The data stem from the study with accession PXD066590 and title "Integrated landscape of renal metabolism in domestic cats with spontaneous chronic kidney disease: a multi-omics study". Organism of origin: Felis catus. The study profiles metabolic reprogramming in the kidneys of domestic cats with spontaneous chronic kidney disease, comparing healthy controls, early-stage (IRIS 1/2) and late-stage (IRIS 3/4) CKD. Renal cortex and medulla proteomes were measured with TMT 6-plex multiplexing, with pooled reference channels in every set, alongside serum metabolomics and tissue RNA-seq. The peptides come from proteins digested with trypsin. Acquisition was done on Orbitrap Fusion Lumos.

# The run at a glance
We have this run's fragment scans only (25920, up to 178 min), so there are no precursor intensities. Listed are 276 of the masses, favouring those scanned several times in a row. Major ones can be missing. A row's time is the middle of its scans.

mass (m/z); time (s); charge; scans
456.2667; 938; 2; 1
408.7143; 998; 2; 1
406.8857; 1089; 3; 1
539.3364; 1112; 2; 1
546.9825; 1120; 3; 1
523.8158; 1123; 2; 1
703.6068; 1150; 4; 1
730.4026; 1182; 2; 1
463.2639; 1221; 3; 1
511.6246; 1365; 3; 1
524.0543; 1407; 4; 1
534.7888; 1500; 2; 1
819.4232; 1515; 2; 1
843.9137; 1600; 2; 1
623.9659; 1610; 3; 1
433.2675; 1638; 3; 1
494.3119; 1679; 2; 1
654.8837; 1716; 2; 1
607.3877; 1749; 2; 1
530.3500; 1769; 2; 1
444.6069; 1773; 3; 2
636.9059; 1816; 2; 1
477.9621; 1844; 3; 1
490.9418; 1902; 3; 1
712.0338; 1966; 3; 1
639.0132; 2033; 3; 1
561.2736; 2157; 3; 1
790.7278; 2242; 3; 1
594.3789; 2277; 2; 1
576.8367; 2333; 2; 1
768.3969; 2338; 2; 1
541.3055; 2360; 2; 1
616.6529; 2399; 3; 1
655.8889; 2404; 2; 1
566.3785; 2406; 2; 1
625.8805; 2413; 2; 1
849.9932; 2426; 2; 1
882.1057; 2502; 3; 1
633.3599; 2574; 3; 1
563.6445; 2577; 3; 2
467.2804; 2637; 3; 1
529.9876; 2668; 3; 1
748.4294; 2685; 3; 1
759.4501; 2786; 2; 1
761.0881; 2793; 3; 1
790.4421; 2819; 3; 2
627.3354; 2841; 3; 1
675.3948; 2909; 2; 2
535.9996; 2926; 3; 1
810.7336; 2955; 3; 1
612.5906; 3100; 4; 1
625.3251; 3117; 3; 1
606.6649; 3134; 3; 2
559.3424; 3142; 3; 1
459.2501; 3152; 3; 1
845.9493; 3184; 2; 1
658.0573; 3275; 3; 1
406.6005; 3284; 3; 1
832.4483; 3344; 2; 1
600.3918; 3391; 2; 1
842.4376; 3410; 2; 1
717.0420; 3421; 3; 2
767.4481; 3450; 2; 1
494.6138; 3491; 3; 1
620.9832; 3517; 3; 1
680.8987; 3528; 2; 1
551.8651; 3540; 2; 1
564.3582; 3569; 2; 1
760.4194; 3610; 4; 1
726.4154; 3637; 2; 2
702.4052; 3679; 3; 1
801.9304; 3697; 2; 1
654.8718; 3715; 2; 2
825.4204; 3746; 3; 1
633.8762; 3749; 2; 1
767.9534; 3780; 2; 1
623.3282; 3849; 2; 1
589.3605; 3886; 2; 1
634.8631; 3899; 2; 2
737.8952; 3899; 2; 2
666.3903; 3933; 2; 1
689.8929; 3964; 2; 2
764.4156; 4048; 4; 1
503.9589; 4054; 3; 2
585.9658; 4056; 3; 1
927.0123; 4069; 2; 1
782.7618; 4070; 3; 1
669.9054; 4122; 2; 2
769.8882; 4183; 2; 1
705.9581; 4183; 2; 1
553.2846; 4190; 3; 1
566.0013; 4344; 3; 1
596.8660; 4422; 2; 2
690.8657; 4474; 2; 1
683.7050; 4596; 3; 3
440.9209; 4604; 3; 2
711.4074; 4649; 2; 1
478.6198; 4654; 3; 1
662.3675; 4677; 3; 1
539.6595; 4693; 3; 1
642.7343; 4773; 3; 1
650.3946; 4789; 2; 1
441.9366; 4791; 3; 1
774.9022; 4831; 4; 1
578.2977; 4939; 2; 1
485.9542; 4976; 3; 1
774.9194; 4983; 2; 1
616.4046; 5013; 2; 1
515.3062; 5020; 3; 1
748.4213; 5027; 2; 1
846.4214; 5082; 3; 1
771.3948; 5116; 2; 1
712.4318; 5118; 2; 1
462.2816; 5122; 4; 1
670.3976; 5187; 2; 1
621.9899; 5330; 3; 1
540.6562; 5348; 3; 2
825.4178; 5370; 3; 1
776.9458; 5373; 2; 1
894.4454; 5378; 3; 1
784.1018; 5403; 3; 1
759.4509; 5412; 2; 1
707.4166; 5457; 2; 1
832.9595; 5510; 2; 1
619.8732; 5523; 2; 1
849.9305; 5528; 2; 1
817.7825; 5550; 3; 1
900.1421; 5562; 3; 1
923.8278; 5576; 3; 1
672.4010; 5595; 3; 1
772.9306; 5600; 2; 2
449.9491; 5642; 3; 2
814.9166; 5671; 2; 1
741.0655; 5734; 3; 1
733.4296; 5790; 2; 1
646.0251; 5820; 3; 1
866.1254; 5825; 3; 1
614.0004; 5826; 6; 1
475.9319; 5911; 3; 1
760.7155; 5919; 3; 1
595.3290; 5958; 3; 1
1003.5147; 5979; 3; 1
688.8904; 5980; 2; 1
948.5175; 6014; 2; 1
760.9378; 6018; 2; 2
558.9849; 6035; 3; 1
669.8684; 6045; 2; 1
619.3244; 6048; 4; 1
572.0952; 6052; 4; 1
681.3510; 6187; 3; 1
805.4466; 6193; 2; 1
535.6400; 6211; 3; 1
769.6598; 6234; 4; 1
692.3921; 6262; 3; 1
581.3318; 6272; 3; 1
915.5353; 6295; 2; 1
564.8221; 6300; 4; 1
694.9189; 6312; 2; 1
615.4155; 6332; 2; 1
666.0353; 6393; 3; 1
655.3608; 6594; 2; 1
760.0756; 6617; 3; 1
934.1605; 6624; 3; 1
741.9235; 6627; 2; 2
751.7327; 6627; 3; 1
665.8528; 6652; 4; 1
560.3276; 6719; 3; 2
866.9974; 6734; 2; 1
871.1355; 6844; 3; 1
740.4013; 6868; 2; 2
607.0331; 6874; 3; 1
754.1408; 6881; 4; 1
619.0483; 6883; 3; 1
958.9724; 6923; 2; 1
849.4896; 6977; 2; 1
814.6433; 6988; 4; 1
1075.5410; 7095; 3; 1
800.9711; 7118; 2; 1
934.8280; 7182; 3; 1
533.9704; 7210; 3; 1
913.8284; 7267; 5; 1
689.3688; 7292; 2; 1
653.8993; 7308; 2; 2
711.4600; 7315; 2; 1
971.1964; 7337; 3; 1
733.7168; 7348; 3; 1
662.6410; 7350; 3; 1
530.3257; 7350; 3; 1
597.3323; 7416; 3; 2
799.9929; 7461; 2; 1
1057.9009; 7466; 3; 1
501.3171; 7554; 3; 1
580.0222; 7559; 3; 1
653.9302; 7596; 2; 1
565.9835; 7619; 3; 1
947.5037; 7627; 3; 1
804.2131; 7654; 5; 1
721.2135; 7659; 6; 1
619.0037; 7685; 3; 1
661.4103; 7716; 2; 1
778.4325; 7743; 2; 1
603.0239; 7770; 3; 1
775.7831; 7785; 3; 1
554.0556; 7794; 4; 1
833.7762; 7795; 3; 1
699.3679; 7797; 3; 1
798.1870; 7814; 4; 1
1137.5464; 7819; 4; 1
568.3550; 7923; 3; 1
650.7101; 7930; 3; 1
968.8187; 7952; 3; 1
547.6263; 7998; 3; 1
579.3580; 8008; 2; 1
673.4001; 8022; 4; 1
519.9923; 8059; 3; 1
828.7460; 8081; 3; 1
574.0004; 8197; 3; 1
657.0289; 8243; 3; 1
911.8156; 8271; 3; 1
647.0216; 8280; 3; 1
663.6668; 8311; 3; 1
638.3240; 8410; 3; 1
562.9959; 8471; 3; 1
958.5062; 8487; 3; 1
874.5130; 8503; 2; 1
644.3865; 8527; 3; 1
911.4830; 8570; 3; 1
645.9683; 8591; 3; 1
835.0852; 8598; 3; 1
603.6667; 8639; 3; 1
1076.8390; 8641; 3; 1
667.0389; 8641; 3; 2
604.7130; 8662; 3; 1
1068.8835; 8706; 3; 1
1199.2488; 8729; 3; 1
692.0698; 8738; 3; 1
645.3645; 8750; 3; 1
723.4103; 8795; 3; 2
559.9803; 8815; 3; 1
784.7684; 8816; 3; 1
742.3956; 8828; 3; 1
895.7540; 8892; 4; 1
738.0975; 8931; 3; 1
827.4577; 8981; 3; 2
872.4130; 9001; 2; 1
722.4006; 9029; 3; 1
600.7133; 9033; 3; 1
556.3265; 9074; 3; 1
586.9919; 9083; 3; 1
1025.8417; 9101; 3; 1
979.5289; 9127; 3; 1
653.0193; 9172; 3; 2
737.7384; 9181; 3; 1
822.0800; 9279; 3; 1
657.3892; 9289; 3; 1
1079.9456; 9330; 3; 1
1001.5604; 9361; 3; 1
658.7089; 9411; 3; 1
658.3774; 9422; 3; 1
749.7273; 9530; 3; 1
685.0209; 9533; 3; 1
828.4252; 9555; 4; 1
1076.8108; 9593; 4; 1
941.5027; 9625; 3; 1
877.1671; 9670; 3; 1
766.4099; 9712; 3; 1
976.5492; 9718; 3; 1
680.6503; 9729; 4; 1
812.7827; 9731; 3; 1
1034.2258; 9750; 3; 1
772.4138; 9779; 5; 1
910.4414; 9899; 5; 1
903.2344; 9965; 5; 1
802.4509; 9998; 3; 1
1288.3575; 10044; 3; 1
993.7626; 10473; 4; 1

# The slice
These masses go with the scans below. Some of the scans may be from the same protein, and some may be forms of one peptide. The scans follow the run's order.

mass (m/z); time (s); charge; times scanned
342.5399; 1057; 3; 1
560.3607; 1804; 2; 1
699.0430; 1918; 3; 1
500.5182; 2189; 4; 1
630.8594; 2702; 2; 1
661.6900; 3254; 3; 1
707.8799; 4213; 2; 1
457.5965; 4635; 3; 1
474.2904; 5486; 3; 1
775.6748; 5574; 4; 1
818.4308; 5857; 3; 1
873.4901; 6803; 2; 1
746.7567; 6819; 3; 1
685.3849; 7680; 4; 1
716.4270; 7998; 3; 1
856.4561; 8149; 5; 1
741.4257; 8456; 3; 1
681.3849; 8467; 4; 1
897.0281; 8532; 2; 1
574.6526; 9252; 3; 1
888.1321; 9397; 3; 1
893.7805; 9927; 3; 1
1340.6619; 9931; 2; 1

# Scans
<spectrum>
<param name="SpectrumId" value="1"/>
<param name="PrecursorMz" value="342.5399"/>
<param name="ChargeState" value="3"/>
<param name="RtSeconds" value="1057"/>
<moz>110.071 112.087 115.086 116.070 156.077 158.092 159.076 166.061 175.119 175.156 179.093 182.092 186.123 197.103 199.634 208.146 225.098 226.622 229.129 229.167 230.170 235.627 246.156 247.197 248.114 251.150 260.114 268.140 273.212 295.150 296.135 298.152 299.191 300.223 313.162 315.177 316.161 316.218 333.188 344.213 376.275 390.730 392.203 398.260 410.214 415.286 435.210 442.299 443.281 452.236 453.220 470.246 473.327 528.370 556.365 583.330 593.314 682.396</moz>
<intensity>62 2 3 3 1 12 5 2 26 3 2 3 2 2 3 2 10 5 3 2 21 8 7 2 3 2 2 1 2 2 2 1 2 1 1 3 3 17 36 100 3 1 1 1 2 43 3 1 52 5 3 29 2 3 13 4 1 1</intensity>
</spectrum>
Rank 1: [+229.1629]-NVLHSAR
Confidence: 99%
Competing matches: none found
Identified fragments: {"immonium H": 110.071, "immonium R-NH3": 112.087, "y1-NH3": 158.092, "int. SA": 159.076, "y1": 175.119, "int. HS-CO": 197.103, "int. HS": 225.098, "y4-H2O 2+": 226.622, "y2-NH3": 229.129, "whole tag": 230.170, "y4 2+": 235.627, "y2": 246.156, "int. LH": 251.150, "int. HSA": 296.135, "y3-H2O": 315.177, "y3-NH3": 316.161, "a1": 316.218, "y3": 333.188, "b1": 344.213, "b5 2+": 390.730, "a2": 415.286, "b2": 443.281, "y4-H2O": 452.236, "y4-NH3": 453.220, "y4": 470.246, "a3": 528.370, "b3": 556.365, "y5": 583.330, "y6": 682.396}

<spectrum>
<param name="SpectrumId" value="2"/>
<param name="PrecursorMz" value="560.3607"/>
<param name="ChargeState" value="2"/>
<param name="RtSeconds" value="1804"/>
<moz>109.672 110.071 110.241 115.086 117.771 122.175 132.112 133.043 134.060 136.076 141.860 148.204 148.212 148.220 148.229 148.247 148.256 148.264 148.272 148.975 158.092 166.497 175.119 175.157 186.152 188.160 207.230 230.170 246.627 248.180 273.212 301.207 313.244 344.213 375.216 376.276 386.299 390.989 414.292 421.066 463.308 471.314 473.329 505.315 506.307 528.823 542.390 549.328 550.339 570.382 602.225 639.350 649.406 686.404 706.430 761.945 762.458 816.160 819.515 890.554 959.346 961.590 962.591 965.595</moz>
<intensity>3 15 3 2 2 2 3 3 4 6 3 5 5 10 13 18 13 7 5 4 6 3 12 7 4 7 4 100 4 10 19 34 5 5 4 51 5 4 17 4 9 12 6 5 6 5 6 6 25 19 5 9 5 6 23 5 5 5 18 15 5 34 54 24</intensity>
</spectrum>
Rank 1: [+229.1629]-ALGVSSK[+229.1629]
Confidence: 99%
Competing matches: none found
Identified fragments: {"whole tag": 230.170, "a1": 273.212, "b1": 301.207, "y1": 376.276, "a2": 386.299, "b2": 414.292, "y2": 463.308, "b3": 471.314, "a4": 542.390, "y3": 550.339, "b4": 570.382, "y4": 649.406, "y5": 706.430, "y6": 819.515}

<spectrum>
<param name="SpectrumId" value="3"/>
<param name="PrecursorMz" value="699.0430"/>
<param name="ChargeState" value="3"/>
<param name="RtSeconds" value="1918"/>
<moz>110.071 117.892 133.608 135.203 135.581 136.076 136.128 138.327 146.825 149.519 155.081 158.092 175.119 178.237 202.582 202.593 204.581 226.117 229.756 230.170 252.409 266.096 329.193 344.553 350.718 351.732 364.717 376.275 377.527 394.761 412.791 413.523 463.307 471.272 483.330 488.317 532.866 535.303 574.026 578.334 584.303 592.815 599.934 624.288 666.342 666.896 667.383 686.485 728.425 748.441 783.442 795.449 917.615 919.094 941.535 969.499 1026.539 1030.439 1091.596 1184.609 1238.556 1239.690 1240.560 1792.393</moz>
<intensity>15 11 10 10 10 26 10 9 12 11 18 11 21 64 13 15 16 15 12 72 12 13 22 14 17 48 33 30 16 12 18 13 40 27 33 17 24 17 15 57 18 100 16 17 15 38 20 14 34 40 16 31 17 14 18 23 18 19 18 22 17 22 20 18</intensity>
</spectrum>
Rank 1: [+229.1629]-RAAAEVNQDYGLDSK[+229.1629]
Confidence: 99%
Competing matches: none found
Identified fragments: {"immonium Y": 136.076, "whole tag": 230.170, "b5 2+": 364.717, "y1": 376.275, "y2": 463.307, "b7 2+": 471.272, "b8 2+": 535.303, "y3": 578.334, "b9-NH3 2+": 584.303, "b9 2+": 592.815, "b5": 728.425, "y5": 748.441, "b7": 941.535, "y7": 1026.539}

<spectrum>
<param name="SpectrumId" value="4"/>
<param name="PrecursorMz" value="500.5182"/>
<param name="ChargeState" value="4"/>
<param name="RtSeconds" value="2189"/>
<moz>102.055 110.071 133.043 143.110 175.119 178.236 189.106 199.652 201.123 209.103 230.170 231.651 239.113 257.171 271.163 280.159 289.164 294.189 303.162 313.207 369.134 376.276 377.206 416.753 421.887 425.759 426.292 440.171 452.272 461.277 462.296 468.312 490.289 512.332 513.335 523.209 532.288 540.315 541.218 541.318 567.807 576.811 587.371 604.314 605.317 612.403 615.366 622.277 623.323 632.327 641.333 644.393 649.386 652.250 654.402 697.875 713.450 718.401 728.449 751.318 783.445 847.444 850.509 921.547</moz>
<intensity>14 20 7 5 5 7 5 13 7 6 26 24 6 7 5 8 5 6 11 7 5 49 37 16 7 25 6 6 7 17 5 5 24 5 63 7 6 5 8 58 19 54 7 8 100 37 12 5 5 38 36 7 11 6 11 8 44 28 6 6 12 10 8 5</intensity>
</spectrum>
Rank 1: [+229.1629]-M[+15.9949]IDIEAC[+57.0215]AHTVHK[+229.1629]
Confidence: 99%
Competing matches: none found
Identified fragments: {"immonium E": 102.055, "immonium H": 110.071, "immonium C(cam)": 133.043, "int. TV": 201.123, "int. AH": 209.103, "whole tag": 230.170, "int. HT": 239.113, "y2 2+": 257.171, "int. C[+57.0215]AH": 369.134, "y1": 376.276, "b1": 377.206, "y5-H2O 2+": 416.753, "y5 2+": 425.759, "b2-CH4SO": 426.292, "int. AC[+57.0215]AH": 440.171, "y6-H2O 2+": 452.272, "y6 2+": 461.277, "a2": 462.296, "b2": 490.289, "y2": 513.335, "y7-H2O 2+": 532.288, "b3-CH4SO": 541.318, "y8-H2O 2+": 567.807, "y8 2+": 576.811, "b3": 605.317, "y3": 612.403, "y9-H2O 2+": 632.327, "y9 2+": 641.333, "b4-CH4SO": 654.402, "y10 2+": 697.875, "y4": 713.450, "b4": 718.401, "b5-CH4SO": 783.445, "b5": 847.444, "y5": 850.509, "y6": 921.547}

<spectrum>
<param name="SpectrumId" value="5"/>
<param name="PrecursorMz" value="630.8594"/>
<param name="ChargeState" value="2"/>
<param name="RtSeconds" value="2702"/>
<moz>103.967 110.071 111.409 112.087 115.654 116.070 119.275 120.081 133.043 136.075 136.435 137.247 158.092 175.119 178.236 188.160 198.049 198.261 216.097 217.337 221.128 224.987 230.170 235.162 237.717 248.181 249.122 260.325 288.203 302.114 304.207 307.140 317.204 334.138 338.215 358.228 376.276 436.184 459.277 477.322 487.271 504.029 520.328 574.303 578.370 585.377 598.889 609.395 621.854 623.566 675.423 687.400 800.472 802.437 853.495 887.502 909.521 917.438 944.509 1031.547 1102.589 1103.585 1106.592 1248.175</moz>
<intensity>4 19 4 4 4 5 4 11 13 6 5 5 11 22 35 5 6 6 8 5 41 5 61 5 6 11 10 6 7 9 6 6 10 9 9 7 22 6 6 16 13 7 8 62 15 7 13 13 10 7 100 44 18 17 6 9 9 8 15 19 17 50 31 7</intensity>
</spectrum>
Rank 1: [+229.1629]-SAADIISQAR
Confidence: 99%
Competing matches: none found
Identified fragments: {"immonium R-NH3": 112.087, "y1-NH3": 158.092, "y1": 175.119, "whole tag": 230.170, "b1": 317.204, "b3": 459.277, "b4": 574.303, "precursor-H2O 2+": 621.854, "b6": 800.472, "y7": 802.437, "b7": 887.502, "y9": 944.509}

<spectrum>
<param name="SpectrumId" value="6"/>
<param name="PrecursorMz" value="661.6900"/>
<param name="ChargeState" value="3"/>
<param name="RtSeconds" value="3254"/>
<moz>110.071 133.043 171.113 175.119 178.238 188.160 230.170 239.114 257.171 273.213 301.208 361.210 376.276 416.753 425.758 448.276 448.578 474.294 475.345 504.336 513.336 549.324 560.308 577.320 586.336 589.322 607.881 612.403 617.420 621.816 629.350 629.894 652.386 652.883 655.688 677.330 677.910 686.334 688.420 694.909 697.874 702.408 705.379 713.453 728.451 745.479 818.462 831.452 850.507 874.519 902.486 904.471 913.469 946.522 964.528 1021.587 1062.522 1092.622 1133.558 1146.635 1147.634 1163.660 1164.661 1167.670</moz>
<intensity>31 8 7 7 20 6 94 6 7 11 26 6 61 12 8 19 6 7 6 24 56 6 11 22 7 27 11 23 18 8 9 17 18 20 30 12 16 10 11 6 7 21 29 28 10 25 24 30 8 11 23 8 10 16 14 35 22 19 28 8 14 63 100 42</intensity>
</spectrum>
Compared with scan 4, this peptide measures about 16.00 Da lighter. Shared peaks include that scan's y1, y2, y2 2+, y3, y4, y5, y5 2+ and y10 2+. Moved by the same mass: scan 4's b1 to 361.210, b2 to 474.294, b3 to 589.322, b4 to 702.408, b5 to 831.452.
Rank 1: [+229.1629]-MIDIEAC[+57.0215]AHTVHK[+229.1629]
Confidence: 99%
Competing matches: none found
Identified fragments: {"immonium H": 110.071, "immonium C(cam)": 133.043, "whole tag": 230.170, "y2 2+": 257.171, "b1": 361.210, "y1": 376.276, "y5-H2O 2+": 416.753, "y5 2+": 425.758, "b2": 474.294, "y2": 513.336, "b3": 589.322, "y3": 612.403, "precursor-H2O 3+": 655.688, "b10-H2O 2+": 677.330, "b10 2+": 686.334, "y10 2+": 697.874, "b4": 702.408, "y4": 713.453, "b5": 831.452, "y5": 850.507, "b6": 902.486, "b7": 1062.522, "b8": 1133.558}

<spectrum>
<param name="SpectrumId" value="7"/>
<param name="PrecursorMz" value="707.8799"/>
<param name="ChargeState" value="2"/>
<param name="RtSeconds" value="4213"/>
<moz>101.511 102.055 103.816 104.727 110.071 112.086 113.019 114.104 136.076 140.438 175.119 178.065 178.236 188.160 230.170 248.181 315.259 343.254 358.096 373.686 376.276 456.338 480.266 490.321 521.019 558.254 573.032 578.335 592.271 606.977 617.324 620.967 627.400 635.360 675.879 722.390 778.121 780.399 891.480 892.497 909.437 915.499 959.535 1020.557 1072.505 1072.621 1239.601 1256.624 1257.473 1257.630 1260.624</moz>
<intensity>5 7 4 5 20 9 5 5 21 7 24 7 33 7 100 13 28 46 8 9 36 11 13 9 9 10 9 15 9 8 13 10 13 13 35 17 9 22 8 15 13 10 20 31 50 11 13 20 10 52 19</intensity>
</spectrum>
Rank 1: [+229.1629]-IYESIGQYGR
Confidence: 99%
Competing matches: none found
Identified fragments: {"immonium E": 102.055, "immonium R-NH3": 112.086, "immonium Y": 136.076, "y1": 175.119, "whole tag": 230.170, "a1": 315.259, "b1": 343.254, "b3": 635.360, "b4": 722.390, "y7": 780.399, "b6": 892.497, "y8": 909.437, "b7": 1020.557, "y9": 1072.505}

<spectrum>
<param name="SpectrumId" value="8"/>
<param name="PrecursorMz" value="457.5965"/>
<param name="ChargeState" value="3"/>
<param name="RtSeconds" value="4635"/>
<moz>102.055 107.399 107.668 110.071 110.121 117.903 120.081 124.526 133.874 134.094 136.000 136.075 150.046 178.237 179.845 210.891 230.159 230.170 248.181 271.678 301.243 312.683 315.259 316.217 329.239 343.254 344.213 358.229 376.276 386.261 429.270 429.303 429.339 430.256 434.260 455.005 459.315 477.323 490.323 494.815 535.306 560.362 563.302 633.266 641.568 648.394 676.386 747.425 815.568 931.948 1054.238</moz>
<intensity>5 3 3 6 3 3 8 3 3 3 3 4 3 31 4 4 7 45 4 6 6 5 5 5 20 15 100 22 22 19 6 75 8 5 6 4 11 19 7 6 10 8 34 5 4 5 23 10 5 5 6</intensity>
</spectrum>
Rank 1: [+229.1629]-FGELAM[+15.9949]TK[+229.1629]
Confidence: 99%
Competing matches: none found
Identified fragments: {"immonium E": 102.055, "immonium F": 120.081, "y2-H2O 2+": 230.159, "whole tag": 230.170, "y3 2+": 312.683, "y1": 376.276, "b2": 434.260, "y2-H2O": 459.315, "y2": 477.323, "a3": 535.306, "y3-CH4SO": 560.362, "b3": 563.302, "a4": 648.394, "b4": 676.386, "b5": 747.425}

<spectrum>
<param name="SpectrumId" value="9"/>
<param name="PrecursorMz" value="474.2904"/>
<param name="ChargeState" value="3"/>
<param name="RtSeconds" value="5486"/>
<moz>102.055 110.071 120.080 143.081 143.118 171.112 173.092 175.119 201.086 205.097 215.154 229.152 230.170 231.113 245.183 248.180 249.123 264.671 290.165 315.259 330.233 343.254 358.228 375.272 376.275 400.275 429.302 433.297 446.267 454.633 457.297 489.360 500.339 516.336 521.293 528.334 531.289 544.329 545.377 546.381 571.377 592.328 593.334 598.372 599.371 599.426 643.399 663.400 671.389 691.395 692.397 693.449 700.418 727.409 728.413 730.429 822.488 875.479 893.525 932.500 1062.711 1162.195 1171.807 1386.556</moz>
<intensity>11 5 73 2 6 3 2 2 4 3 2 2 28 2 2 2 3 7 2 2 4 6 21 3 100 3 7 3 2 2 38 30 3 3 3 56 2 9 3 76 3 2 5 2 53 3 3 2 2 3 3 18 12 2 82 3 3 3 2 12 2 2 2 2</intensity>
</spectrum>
Rank 1: [+229.1629]-QVAAEFGLK[+229.1629]
Confidence: 99%
Competing matches: none found
Identified fragments: {"immonium E": 102.055, "immonium F": 120.080, "int. AA": 143.081, "int. VA-CO": 143.118, "int. VA": 171.112, "int. AE-CO": 173.092, "int. AE": 201.086, "int. FG": 205.097, "whole tag": 230.170, "y2 2+": 245.183, "a1": 330.233, "b1": 358.228, "y1": 376.275, "a2": 429.302, "b2": 457.297, "y2": 489.360, "a3": 500.339, "b3": 528.334, "y3": 546.381, "a4": 571.377, "b4": 599.371, "y4": 693.449, "a5": 700.418, "b5": 728.413, "y5": 822.488, "b6": 875.479, "y6": 893.525, "b7": 932.500}

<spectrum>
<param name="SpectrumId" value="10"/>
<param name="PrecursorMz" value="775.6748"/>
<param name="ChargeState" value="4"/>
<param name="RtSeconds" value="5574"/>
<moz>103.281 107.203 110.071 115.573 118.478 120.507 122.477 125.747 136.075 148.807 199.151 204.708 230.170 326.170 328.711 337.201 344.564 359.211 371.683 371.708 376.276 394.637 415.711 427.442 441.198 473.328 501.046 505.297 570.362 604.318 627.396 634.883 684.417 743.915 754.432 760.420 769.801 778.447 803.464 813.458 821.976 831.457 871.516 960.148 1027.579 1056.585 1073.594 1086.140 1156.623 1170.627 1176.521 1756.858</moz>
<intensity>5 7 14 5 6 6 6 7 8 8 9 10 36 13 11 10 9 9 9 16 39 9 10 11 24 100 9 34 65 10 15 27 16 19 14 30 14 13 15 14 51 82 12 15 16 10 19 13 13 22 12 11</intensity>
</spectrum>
Rank 1: [+229.1629]-FQPASAPVEDSVSSTVEPK[+229.1629]PDPK[+229.1629]
Confidence: 99%
Competing matches: none found
Identified fragments: {"whole tag": 230.170, "int. PVE": 326.170, "y1": 376.276, "int. PVED": 441.198, "y2": 473.328, "b2": 505.297, "y6 2+": 570.362, "y7 2+": 634.883, "y8 2+": 684.417, "b5": 760.420, "a6": 803.464, "y11 2+": 821.976, "b6": 831.457, "y12 2+": 871.516, "b8": 1027.579, "b9": 1156.623}

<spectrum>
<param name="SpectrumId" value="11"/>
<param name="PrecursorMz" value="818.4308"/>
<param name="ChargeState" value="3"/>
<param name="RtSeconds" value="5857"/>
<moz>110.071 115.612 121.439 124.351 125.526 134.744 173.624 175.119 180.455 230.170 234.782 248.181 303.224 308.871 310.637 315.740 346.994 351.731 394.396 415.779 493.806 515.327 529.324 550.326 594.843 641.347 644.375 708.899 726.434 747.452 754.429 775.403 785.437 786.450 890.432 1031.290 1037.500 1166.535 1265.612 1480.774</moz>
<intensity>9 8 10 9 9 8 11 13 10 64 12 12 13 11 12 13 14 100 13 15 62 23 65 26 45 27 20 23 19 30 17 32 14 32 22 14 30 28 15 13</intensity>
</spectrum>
Rank 1: [+229.1629]-K[+229.1629]N[+0.9840]GVQAMVEFDSVQSAQR
Confidence: 99%
Competing matches: none found
Identified fragments: {"y1": 175.119, "whole tag": 230.170, "b2 2+": 351.731, "b5 2+": 493.806, "b6 2+": 529.324, "b7 2+": 594.843, "b8 2+": 644.375, "b9 2+": 708.899, "y7": 775.403, "y8": 890.432, "y9": 1037.500, "y10": 1166.535, "y11": 1265.612}

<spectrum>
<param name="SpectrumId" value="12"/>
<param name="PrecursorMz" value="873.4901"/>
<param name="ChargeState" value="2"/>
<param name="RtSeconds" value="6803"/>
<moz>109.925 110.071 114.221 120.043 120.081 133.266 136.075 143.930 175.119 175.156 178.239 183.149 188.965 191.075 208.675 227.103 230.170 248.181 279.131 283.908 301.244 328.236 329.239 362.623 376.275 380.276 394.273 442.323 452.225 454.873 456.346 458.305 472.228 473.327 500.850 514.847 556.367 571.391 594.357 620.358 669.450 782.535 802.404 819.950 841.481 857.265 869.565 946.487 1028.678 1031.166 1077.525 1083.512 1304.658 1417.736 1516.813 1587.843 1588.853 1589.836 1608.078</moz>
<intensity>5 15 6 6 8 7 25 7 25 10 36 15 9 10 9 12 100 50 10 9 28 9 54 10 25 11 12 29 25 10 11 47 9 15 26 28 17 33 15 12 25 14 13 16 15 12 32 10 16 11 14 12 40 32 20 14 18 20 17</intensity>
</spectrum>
Rank 1: [+229.1629]-VIGGIISPVNDNYR
Confidence: 99%
Competing matches: none found
Identified fragments: {"immonium Y": 136.075, "y1": 175.119, "whole tag": 230.170, "a1": 301.244, "b1": 329.239, "b2": 442.323, "y3": 452.225, "b4": 556.367, "b5": 669.450, "b6": 782.535, "b7": 869.565, "y9": 1077.525, "y12": 1304.658, "y13": 1417.736}

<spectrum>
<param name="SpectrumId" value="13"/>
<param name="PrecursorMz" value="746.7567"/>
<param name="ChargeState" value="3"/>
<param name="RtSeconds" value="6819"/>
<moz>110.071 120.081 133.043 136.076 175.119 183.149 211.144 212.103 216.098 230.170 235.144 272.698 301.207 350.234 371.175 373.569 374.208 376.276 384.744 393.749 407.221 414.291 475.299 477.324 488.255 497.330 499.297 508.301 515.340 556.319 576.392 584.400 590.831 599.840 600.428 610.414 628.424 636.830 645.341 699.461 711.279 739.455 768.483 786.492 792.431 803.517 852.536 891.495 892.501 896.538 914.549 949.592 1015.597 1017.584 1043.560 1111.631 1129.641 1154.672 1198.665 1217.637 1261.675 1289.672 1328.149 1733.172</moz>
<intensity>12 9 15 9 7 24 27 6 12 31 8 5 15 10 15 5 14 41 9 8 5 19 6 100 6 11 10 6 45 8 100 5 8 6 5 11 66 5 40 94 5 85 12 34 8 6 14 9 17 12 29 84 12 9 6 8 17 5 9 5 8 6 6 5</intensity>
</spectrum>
Rank 1: [+229.1629]-AITIASQTNC[+57.0215]PLYVTK[+229.1629]
Confidence: 99%
Competing matches: none found
Identified fragments: {"immonium C(cam)": 133.043, "immonium Y": 136.076, "int. PL-CO": 183.149, "int. PL": 211.144, "int. SQ": 216.098, "whole tag": 230.170, "b1": 301.207, "int. C[+57.0215]PL": 371.175, "int. PLY": 374.208, "y1": 376.276, "b2": 414.291, "y6 2+": 475.299, "y2": 477.324, "b3-H2O": 497.330, "b3": 515.340, "y3": 576.392, "a4": 600.428, "b4-H2O": 610.414, "b4": 628.424, "b5": 699.461, "y4": 739.455, "b6-H2O": 768.483, "b6": 786.492, "y5": 852.536, "b7-H2O": 896.538, "b7": 914.549, "y6": 949.592, "b8": 1015.597, "b9-H2O": 1111.631, "b9": 1129.641, "a10": 1261.675, "b10": 1289.672}

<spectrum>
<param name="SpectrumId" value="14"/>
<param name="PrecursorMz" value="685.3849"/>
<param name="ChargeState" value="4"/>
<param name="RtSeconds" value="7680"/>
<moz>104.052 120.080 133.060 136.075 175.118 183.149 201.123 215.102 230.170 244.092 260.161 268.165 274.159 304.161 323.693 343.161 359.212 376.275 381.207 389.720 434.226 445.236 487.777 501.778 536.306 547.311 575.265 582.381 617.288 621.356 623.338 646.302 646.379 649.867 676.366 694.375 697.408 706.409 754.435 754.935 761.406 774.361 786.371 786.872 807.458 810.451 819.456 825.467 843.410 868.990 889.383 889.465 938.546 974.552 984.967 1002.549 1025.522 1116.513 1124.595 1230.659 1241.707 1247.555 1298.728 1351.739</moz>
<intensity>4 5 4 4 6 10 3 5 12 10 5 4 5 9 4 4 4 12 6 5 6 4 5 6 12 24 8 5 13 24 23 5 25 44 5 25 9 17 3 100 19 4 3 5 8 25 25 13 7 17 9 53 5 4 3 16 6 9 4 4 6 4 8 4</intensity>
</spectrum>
Rank 1: [+229.1629]-M[+15.9949]GLVDQLVEPLGPGLK[+229.1629]PSEER
Confidence: 99%
Competing matches: none found
Identified fragments: {"immonium M": 104.052, "y1": 175.118, "int. VD": 215.102, "whole tag": 230.170, "int. DQ": 244.092, "int. PLG": 268.165, "y2": 304.161, "int. VDQ": 343.161, "b2": 434.226, "y6 2+": 487.777, "b3": 547.311, "b4-CH4SO": 582.381, "y5": 617.288, "y9 2+": 621.356, "b4": 646.379, "y10 2+": 649.867, "y11-H2O 2+": 697.408, "y11 2+": 706.409, "y12 2+": 754.935, "b5": 761.406, "y13-H2O 2+": 810.451, "y13 2+": 819.456, "b6-CH4SO": 825.467, "y14 2+": 868.990, "b6": 889.465, "b7-CH4SO": 938.546, "y6": 974.552, "b7": 1002.549, "b9": 1230.659, "y9": 1241.707, "y10": 1298.728}

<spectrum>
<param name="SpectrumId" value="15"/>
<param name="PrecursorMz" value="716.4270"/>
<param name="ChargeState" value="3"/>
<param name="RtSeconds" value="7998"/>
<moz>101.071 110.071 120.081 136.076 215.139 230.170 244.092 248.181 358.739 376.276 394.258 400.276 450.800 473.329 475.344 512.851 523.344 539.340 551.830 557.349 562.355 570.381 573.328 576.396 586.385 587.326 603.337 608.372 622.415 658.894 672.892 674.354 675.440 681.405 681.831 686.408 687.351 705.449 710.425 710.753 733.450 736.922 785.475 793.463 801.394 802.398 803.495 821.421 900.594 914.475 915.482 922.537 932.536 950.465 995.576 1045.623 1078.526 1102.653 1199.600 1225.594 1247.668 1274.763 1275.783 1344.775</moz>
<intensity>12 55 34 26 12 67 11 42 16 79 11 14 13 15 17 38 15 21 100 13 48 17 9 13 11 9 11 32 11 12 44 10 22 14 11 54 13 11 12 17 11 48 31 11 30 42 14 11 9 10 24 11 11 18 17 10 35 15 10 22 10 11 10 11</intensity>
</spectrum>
Rank 1: [+229.1629]-K[+229.1629]EAISDLEQLWK[+229.1629]
Confidence: 99%
Competing matches: none found
Identified fragments: {"immonium Q": 101.071, "whole tag": 230.170, "b2 2+": 358.739, "y1": 376.276, "b3 2+": 394.258, "b4 2+": 450.800, "b6 2+": 551.830, "y2": 562.355, "b7 2+": 608.372, "b8 2+": 672.892, "y3": 675.440, "precursor-H2O 3+": 710.425, "precursor-NH3 3+": 710.753, "b9 2+": 736.922, "b10 2+": 793.463, "y4": 803.495, "b4": 900.594, "y5": 932.536, "y6": 1045.623, "b6": 1102.653, "b8": 1344.775}

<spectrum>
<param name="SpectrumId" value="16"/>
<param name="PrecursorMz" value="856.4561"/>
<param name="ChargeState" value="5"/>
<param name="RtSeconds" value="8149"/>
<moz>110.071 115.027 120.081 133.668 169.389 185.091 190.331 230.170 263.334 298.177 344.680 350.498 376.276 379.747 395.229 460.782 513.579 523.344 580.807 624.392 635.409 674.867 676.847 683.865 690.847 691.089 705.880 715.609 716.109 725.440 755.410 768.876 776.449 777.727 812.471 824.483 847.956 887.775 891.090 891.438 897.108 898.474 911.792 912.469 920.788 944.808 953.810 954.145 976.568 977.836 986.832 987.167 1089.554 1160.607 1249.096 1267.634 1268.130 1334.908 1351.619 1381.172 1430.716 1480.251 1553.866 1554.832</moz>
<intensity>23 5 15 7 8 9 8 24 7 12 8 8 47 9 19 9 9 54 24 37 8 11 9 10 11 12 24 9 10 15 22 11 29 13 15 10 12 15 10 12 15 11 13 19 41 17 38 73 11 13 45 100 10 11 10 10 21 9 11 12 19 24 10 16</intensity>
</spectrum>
Rank 1: [+229.1629]-FQHFATQAIHVGQEPEQ[+0.9840]WTSHAVVPPISLSTTFK[+229.1629]
Confidence: 45%
Competing matches: [+229.1629]-FQHFATQAIHVGQEPEQWTSHAVVPPISLSTTFK[+229.1629] via the M+1 peak (prob. 35%)
A deamidated peptide is hard to tell from a heavier isotope of the unmodified one.
Identified fragments (best match): {"immonium H": 110.071, "immonium F": 120.081, "whole tag": 230.170, "int. PIS": 298.177, "y1": 376.276, "int. PPIS": 395.229, "y2": 523.344, "b8 2+": 580.807, "y3": 624.392, "b10 2+": 705.880, "y4": 725.440, "b11 2+": 755.410, "y5": 812.471, "b13 2+": 847.956, "b14 2+": 912.469, "b23 3+": 954.145, "b24 3+": 987.167, "b7": 1089.554, "b8": 1160.607, "b20-H2O 2+": 1268.130, "b22 2+": 1381.172, "b23 2+": 1430.716, "b24 2+": 1480.251}

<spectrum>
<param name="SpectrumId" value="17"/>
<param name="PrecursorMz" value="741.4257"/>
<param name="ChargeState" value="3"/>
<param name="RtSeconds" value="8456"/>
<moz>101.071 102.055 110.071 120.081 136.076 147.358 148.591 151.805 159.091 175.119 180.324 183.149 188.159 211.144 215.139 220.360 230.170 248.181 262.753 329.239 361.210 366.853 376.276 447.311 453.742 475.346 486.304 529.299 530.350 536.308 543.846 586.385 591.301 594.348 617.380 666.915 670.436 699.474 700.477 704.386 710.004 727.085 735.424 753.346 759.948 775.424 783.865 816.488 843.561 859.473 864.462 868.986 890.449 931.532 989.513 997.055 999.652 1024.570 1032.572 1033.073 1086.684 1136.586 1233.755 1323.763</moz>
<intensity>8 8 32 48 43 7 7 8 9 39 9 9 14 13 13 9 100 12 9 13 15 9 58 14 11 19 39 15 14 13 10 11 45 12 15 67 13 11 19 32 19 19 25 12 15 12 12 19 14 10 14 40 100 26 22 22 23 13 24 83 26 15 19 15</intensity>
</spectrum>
Rank 1: [+229.1629]-MTELADVFSGVK[+229.1629]PLTR
Confidence: 99%
Competing matches: none found
Identified fragments: {"immonium E": 102.055, "immonium F": 120.081, "y1": 175.119, "int. PL-CO": 183.149, "int. PL": 211.144, "int. LT": 215.139, "whole tag": 230.170, "b1": 361.210, "y4": 486.304, "y8 2+": 543.846, "b3": 591.301, "y9 2+": 617.380, "y10 2+": 666.915, "b4": 704.386, "precursor-H2O 3+": 735.424, "y12 2+": 759.948, "b5": 775.424, "y13 2+": 816.488, "y5": 843.561, "b12 2+": 868.986, "b6": 890.449, "y15 2+": 931.532, "b7": 989.513, "y7": 999.652, "b15 2+": 1024.570, "y8": 1086.684, "b8": 1136.586, "y9": 1233.755}

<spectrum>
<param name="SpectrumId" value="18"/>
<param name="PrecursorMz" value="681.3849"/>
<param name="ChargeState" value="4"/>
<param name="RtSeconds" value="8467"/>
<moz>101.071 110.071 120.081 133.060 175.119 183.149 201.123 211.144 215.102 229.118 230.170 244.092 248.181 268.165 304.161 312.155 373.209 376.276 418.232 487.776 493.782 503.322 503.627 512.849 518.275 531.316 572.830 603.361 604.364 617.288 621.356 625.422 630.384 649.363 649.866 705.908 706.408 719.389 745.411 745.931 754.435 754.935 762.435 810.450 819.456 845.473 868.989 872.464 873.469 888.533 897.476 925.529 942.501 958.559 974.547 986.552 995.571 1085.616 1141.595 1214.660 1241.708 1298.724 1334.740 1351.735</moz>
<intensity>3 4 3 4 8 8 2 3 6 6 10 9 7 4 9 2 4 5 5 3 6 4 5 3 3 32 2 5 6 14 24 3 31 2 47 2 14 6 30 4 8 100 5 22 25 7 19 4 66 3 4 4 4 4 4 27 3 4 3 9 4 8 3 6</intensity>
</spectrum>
Relative to scan 14, this peptide measures about 16.00 Da lighter. The peaks in common include scan 14's y9, y9 2+, y10, y10 2+, y11 2+, y12 2+, y13 2+ and y14 2+. Shifted by that mass: that scan's b2 to 418.232, b3 to 531.316, b4 to 630.384, b5 to 745.411, b6 to 873.469.
Rank 1: [+229.1629]-MGLVDQLVEPLGPGLK[+229.1629]PSEER
Confidence: 99%
Competing matches: none found
Identified fragments: {"immonium Q": 101.071, "y1": 175.119, "int. PL-CO": 183.149, "int. VE-CO": 201.123, "int. PL": 211.144, "int. VD": 215.102, "int. VE": 229.118, "whole tag": 230.170, "int. DQ": 244.092, "int. PLG": 268.165, "y2": 304.161, "b2": 418.232, "y6 2+": 487.776, "a3": 503.322, "y12 3+": 503.627, "b3": 531.316, "y8 2+": 572.830, "y5": 617.288, "y9 2+": 621.356, "int. PGLK[+229.1629]": 625.422, "b4": 630.384, "y10 2+": 649.866, "y11 2+": 706.408, "b5": 745.411, "y12-H2O 2+": 745.931, "y12 2+": 754.935, "y13-H2O 2+": 810.450, "y13 2+": 819.456, "a6": 845.473, "y14 2+": 868.989, "b6": 873.469, "y15 2+": 925.529, "a7": 958.559, "y6": 974.547, "b7": 986.552, "b8": 1085.616, "b9": 1214.660, "y9": 1241.708, "y10": 1298.724}

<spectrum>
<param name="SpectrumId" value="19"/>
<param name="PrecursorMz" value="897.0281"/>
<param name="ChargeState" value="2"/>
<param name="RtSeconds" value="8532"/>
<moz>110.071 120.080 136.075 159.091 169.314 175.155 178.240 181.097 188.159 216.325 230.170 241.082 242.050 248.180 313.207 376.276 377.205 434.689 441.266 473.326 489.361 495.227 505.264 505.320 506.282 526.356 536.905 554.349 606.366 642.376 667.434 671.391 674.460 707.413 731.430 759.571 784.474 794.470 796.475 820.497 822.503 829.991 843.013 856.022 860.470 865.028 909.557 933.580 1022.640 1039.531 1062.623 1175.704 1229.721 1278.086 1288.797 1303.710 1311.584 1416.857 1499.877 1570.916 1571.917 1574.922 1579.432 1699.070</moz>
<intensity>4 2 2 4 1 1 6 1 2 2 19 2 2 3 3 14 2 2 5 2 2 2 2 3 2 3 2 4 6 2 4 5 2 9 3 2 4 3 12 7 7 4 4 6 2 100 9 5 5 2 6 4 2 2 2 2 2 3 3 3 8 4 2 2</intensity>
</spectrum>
Rank 1: [+229.1629]-M[+15.9949]QLLEIITTEK[+229.1629]
Confidence: 99%
Competing matches: none found
Identified fragments: {"whole tag": 230.170, "y1": 376.276, "b1": 377.205, "b2-CH4SO": 441.266, "b2": 505.264, "y2": 505.320, "b3-CH4SO": 554.349, "y3": 606.366, "b4-CH4SO": 667.434, "y4": 707.413, "b4": 731.430, "b5-CH4SO": 796.475, "y5": 820.497, "b5": 860.470, "precursor-CH4SO 2+": 865.028, "b6-CH4SO": 909.557, "y6": 933.580, "b7-CH4SO": 1022.640, "y7": 1062.623, "y8": 1175.704, "y9": 1288.797, "y10": 1416.857}

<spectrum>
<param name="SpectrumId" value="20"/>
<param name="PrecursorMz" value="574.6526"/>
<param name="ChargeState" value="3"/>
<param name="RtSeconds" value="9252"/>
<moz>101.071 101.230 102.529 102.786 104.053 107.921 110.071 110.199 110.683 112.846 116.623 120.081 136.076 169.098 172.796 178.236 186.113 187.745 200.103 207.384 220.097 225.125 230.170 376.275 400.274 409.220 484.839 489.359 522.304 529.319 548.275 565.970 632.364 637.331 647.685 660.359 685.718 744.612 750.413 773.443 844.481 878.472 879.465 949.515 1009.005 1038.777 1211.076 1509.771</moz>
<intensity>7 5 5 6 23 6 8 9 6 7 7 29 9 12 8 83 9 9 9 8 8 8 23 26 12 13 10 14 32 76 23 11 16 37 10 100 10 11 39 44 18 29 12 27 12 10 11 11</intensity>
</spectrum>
Rank 1: [+229.1629]-AVEMLAQLDLFSR
Confidence: 99%
Competing matches: none found
Identified fragments: {"immonium Q": 101.071, "immonium M": 104.053, "immonium F": 120.081, "int. AQ": 200.103, "whole tag": 230.170, "b2": 400.274, "y3": 409.220, "y4": 522.304, "b3": 529.319, "a4": 632.364, "y5": 637.331, "b4": 660.359, "y6": 750.413, "b5": 773.443, "b6": 844.481, "y7": 878.472, "y8": 949.515}

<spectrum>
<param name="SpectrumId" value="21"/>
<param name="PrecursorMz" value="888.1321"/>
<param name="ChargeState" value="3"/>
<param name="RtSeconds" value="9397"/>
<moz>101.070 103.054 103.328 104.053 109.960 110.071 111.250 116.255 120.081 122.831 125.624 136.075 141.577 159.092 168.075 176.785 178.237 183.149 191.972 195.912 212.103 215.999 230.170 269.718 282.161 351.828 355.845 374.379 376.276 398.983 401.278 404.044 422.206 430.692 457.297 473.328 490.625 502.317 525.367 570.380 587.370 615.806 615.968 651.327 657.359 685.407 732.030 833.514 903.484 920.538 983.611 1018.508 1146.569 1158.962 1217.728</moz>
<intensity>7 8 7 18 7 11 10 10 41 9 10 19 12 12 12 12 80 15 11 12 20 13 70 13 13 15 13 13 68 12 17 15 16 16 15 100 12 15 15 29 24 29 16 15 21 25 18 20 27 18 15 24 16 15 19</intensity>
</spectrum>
Rank 1: [+229.1629]-NLIDSMDQTAFAGFSFVNPK[+229.1629] via the M+2 peak
Confidence: 99%
Competing matches: none found
Identified fragments: {"immonium Q": 101.070, "immonium M": 104.053, "immonium F": 120.081, "whole tag": 230.170, "y1": 376.276, "b2": 457.297, "y2": 473.328, "b3": 570.380, "y3": 587.370, "b4": 685.407, "y5": 833.514, "b6": 903.484, "y6": 920.538, "b7": 1018.508, "b8": 1146.569}

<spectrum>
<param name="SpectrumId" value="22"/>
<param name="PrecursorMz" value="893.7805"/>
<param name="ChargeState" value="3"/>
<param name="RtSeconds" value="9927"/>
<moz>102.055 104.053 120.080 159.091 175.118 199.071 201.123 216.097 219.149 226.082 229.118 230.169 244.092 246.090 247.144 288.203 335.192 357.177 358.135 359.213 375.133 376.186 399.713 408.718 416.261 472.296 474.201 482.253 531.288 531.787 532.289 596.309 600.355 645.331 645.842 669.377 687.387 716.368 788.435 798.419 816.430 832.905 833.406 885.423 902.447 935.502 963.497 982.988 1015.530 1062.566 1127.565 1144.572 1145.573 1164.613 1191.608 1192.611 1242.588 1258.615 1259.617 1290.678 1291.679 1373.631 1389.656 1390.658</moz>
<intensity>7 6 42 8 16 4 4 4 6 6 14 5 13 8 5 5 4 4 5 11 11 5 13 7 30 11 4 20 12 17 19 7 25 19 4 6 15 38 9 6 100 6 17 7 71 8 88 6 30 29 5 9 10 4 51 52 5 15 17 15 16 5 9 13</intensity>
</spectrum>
Rank 1: [+229.1629]-ELQSEFVEVMNEIWANDQIR
Confidence: 99%
Competing matches: none found
Identified fragments: {"immonium E": 102.055, "immonium M": 104.053, "immonium F": 120.080, "immonium W": 159.091, "y1": 175.118, "int. VE-CO": 201.123, "int. QS": 216.097, "int. FV-CO": 219.149, "int. NE-H2O": 226.082, "int. VE": 229.118, "whole tag": 230.169, "int. NE": 244.092, "int. MN": 246.090, "int. FV": 247.144, "y2": 288.203, "int. NEI": 357.177, "int. NDQ": 358.135, "b1": 359.213, "int. MNE": 375.133, "int. EFV": 376.186, "y3": 416.261, "b2": 472.296, "int. EVMN": 474.201, "y4": 531.288, "b3": 600.355, "y5": 645.331, "b4-H2O": 669.377, "b4": 687.387, "y6": 716.368, "a5": 788.435, "b5-H2O": 798.419, "b5": 816.430, "y7-NH3": 885.423, "y7": 902.447, "a6": 935.502, "b6": 963.497, "y8": 1015.530, "b7": 1062.566, "y9": 1144.572, "y9 isotope": 1145.573, "b8": 1191.608, "b8 isotope": 1192.611, "y10": 1258.615, "y10 isotope": 1259.617, "b9": 1290.678, "b9 isotope": 1291.679, "y11": 1389.656, "y11 isotope": 1390.658}

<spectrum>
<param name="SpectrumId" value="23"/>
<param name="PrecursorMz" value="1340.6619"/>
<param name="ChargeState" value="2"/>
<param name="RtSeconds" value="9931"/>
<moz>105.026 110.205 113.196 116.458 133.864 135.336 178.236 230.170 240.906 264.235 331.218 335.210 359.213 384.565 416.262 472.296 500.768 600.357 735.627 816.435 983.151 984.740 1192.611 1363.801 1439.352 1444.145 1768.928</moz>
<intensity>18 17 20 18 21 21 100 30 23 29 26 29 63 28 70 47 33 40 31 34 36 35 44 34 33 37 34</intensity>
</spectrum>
Compared with scan 22, the neutral mass is about 0.99 Da heavier. The peaks in common include scan 22's b1, b2, b3, b5 and y3.
Rank 1: [+229.1629]-ELQSEFVEVMN[+0.9840]EIWANDQIR
Confidence: 50%
Competing matches: [+229.1629]-ELQSEFVEVMNEIWAN[+0.9840]DQIR (prob. 15%)
Identified fragments (best match): {"whole tag": 230.170, "a1": 331.218, "b1": 359.213, "y3": 416.262, "b2": 472.296, "b3": 600.357, "b5": 816.435}

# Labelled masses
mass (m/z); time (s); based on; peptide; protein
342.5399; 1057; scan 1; [+229.1629]-NVLHSAR; Fumarate hydratase, mitochondrial (A0ABI7WHS5)
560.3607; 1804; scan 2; [+229.1629]-ALGVSSK[+229.1629]; CKAP5
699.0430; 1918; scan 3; [+229.1629]-RAAAEVNQDYGLDSK[+229.1629]; Fumarate hydratase, mitochondrial (A0ABI7WHS5)
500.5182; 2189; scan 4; [+229.1629]-M[+15.9949]IDIEAC[+57.0215]AHTVHK[+229.1629]; CTH
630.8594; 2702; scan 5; [+229.1629]-SAADIISQAR; DPYSL3
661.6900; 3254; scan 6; [+229.1629]-MIDIEAC[+57.0215]AHTVHK[+229.1629]; CTH
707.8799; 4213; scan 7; [+229.1629]-IYESIGQYGR; PALS1
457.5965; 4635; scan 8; [+229.1629]-FGELAM[+15.9949]TK[+229.1629]; HADHA
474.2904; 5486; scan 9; [+229.1629]-QVAAEFGLK[+229.1629]; CTH
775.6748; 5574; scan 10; [+229.1629]-FQPASAPVEDSVSSTVEPK[+229.1629]PDPK[+229.1629]; CKAP5
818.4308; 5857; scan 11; [+229.1629]-K[+229.1629]N[+0.9840]GVQAMVEFDSVQSAQR; HNRNPL
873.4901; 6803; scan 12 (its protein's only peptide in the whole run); [+229.1629]-VIGGIISPVNDNYR; NMNAT3 (rests on one peptide)
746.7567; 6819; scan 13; [+229.1629]-AITIASQTNC[+57.0215]PLYVTK[+229.1629]; DPYSL3
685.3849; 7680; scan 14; [+229.1629]-M[+15.9949]GLVDQLVEPLGPGLK[+229.1629]PSEER; HADHA
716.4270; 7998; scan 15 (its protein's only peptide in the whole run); [+229.1629]-K[+229.1629]EAISDLEQLWK[+229.1629]; SRP72 (rests on one peptide)
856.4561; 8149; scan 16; [+229.1629]-FQHFATQAIHVGQEPEQ[+0.9840]WTSHAVVPPISLSTTFK[+229.1629] (only a guess); CTH, if the peptide is right
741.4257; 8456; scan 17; [+229.1629]-MTELADVFSGVK[+229.1629]PLTR; WASHC5
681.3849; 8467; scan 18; [+229.1629]-MGLVDQLVEPLGPGLK[+229.1629]PSEER; HADHA
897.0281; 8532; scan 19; [+229.1629]-M[+15.9949]QLLEIITTEK[+229.1629]; HADHA
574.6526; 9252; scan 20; [+229.1629]-AVEMLAQLDLFSR; IGBP1
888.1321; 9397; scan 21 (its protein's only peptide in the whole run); [+229.1629]-NLIDSMDQTAFAGFSFVNPK[+229.1629] via the M+2 peak; PRKCQ (rests on one peptide)
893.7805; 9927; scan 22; [+229.1629]-ELQSEFVEVMNEIWANDQIR; HADHA
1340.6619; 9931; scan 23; [+229.1629]-ELQSEFVEVMN[+0.9840]EIWANDQIR (uncertain); HADHA, if the peptide is right

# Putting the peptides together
- Scans 1 and 3: 2 peptides of Fumarate hydratase, mitochondrial (FH, A0ABI7WHS5). These scans cover residues 123-137 and 437-443 of its 532 residues.
- Scans 2 and 10: 2 peptides of TOG domain-containing protein (CKAP5, A0ABI7XVF3). These scans cover residues 1103-1125 and 1129-1135 of its 2041 residues.
- Scans 4, 6 and 9: 2 peptides of Cystathionine gamma-lyase (CTH, A0ABI7Y2U1). These scans cover residues 123-131 and 166-178 of its 405 residues. Scan 16 may belong here too.
- Scans 5 and 13: 2 peptides of Amidohydrolase-related domain-containing protein (DPYSL3, A0ABI7Z0G8). These scans cover residues 356-371 and 376-385 of its 687 residues.
- Scans 8, 14, 18, 19 and 22: 4 peptides of enoyl-CoA hydratase (HADHA, A0ABI7XMS2). These scans cover residues 67-86, 215-235, 327-334 and 506-516 of its 791 residues. Scan 23 may belong here too.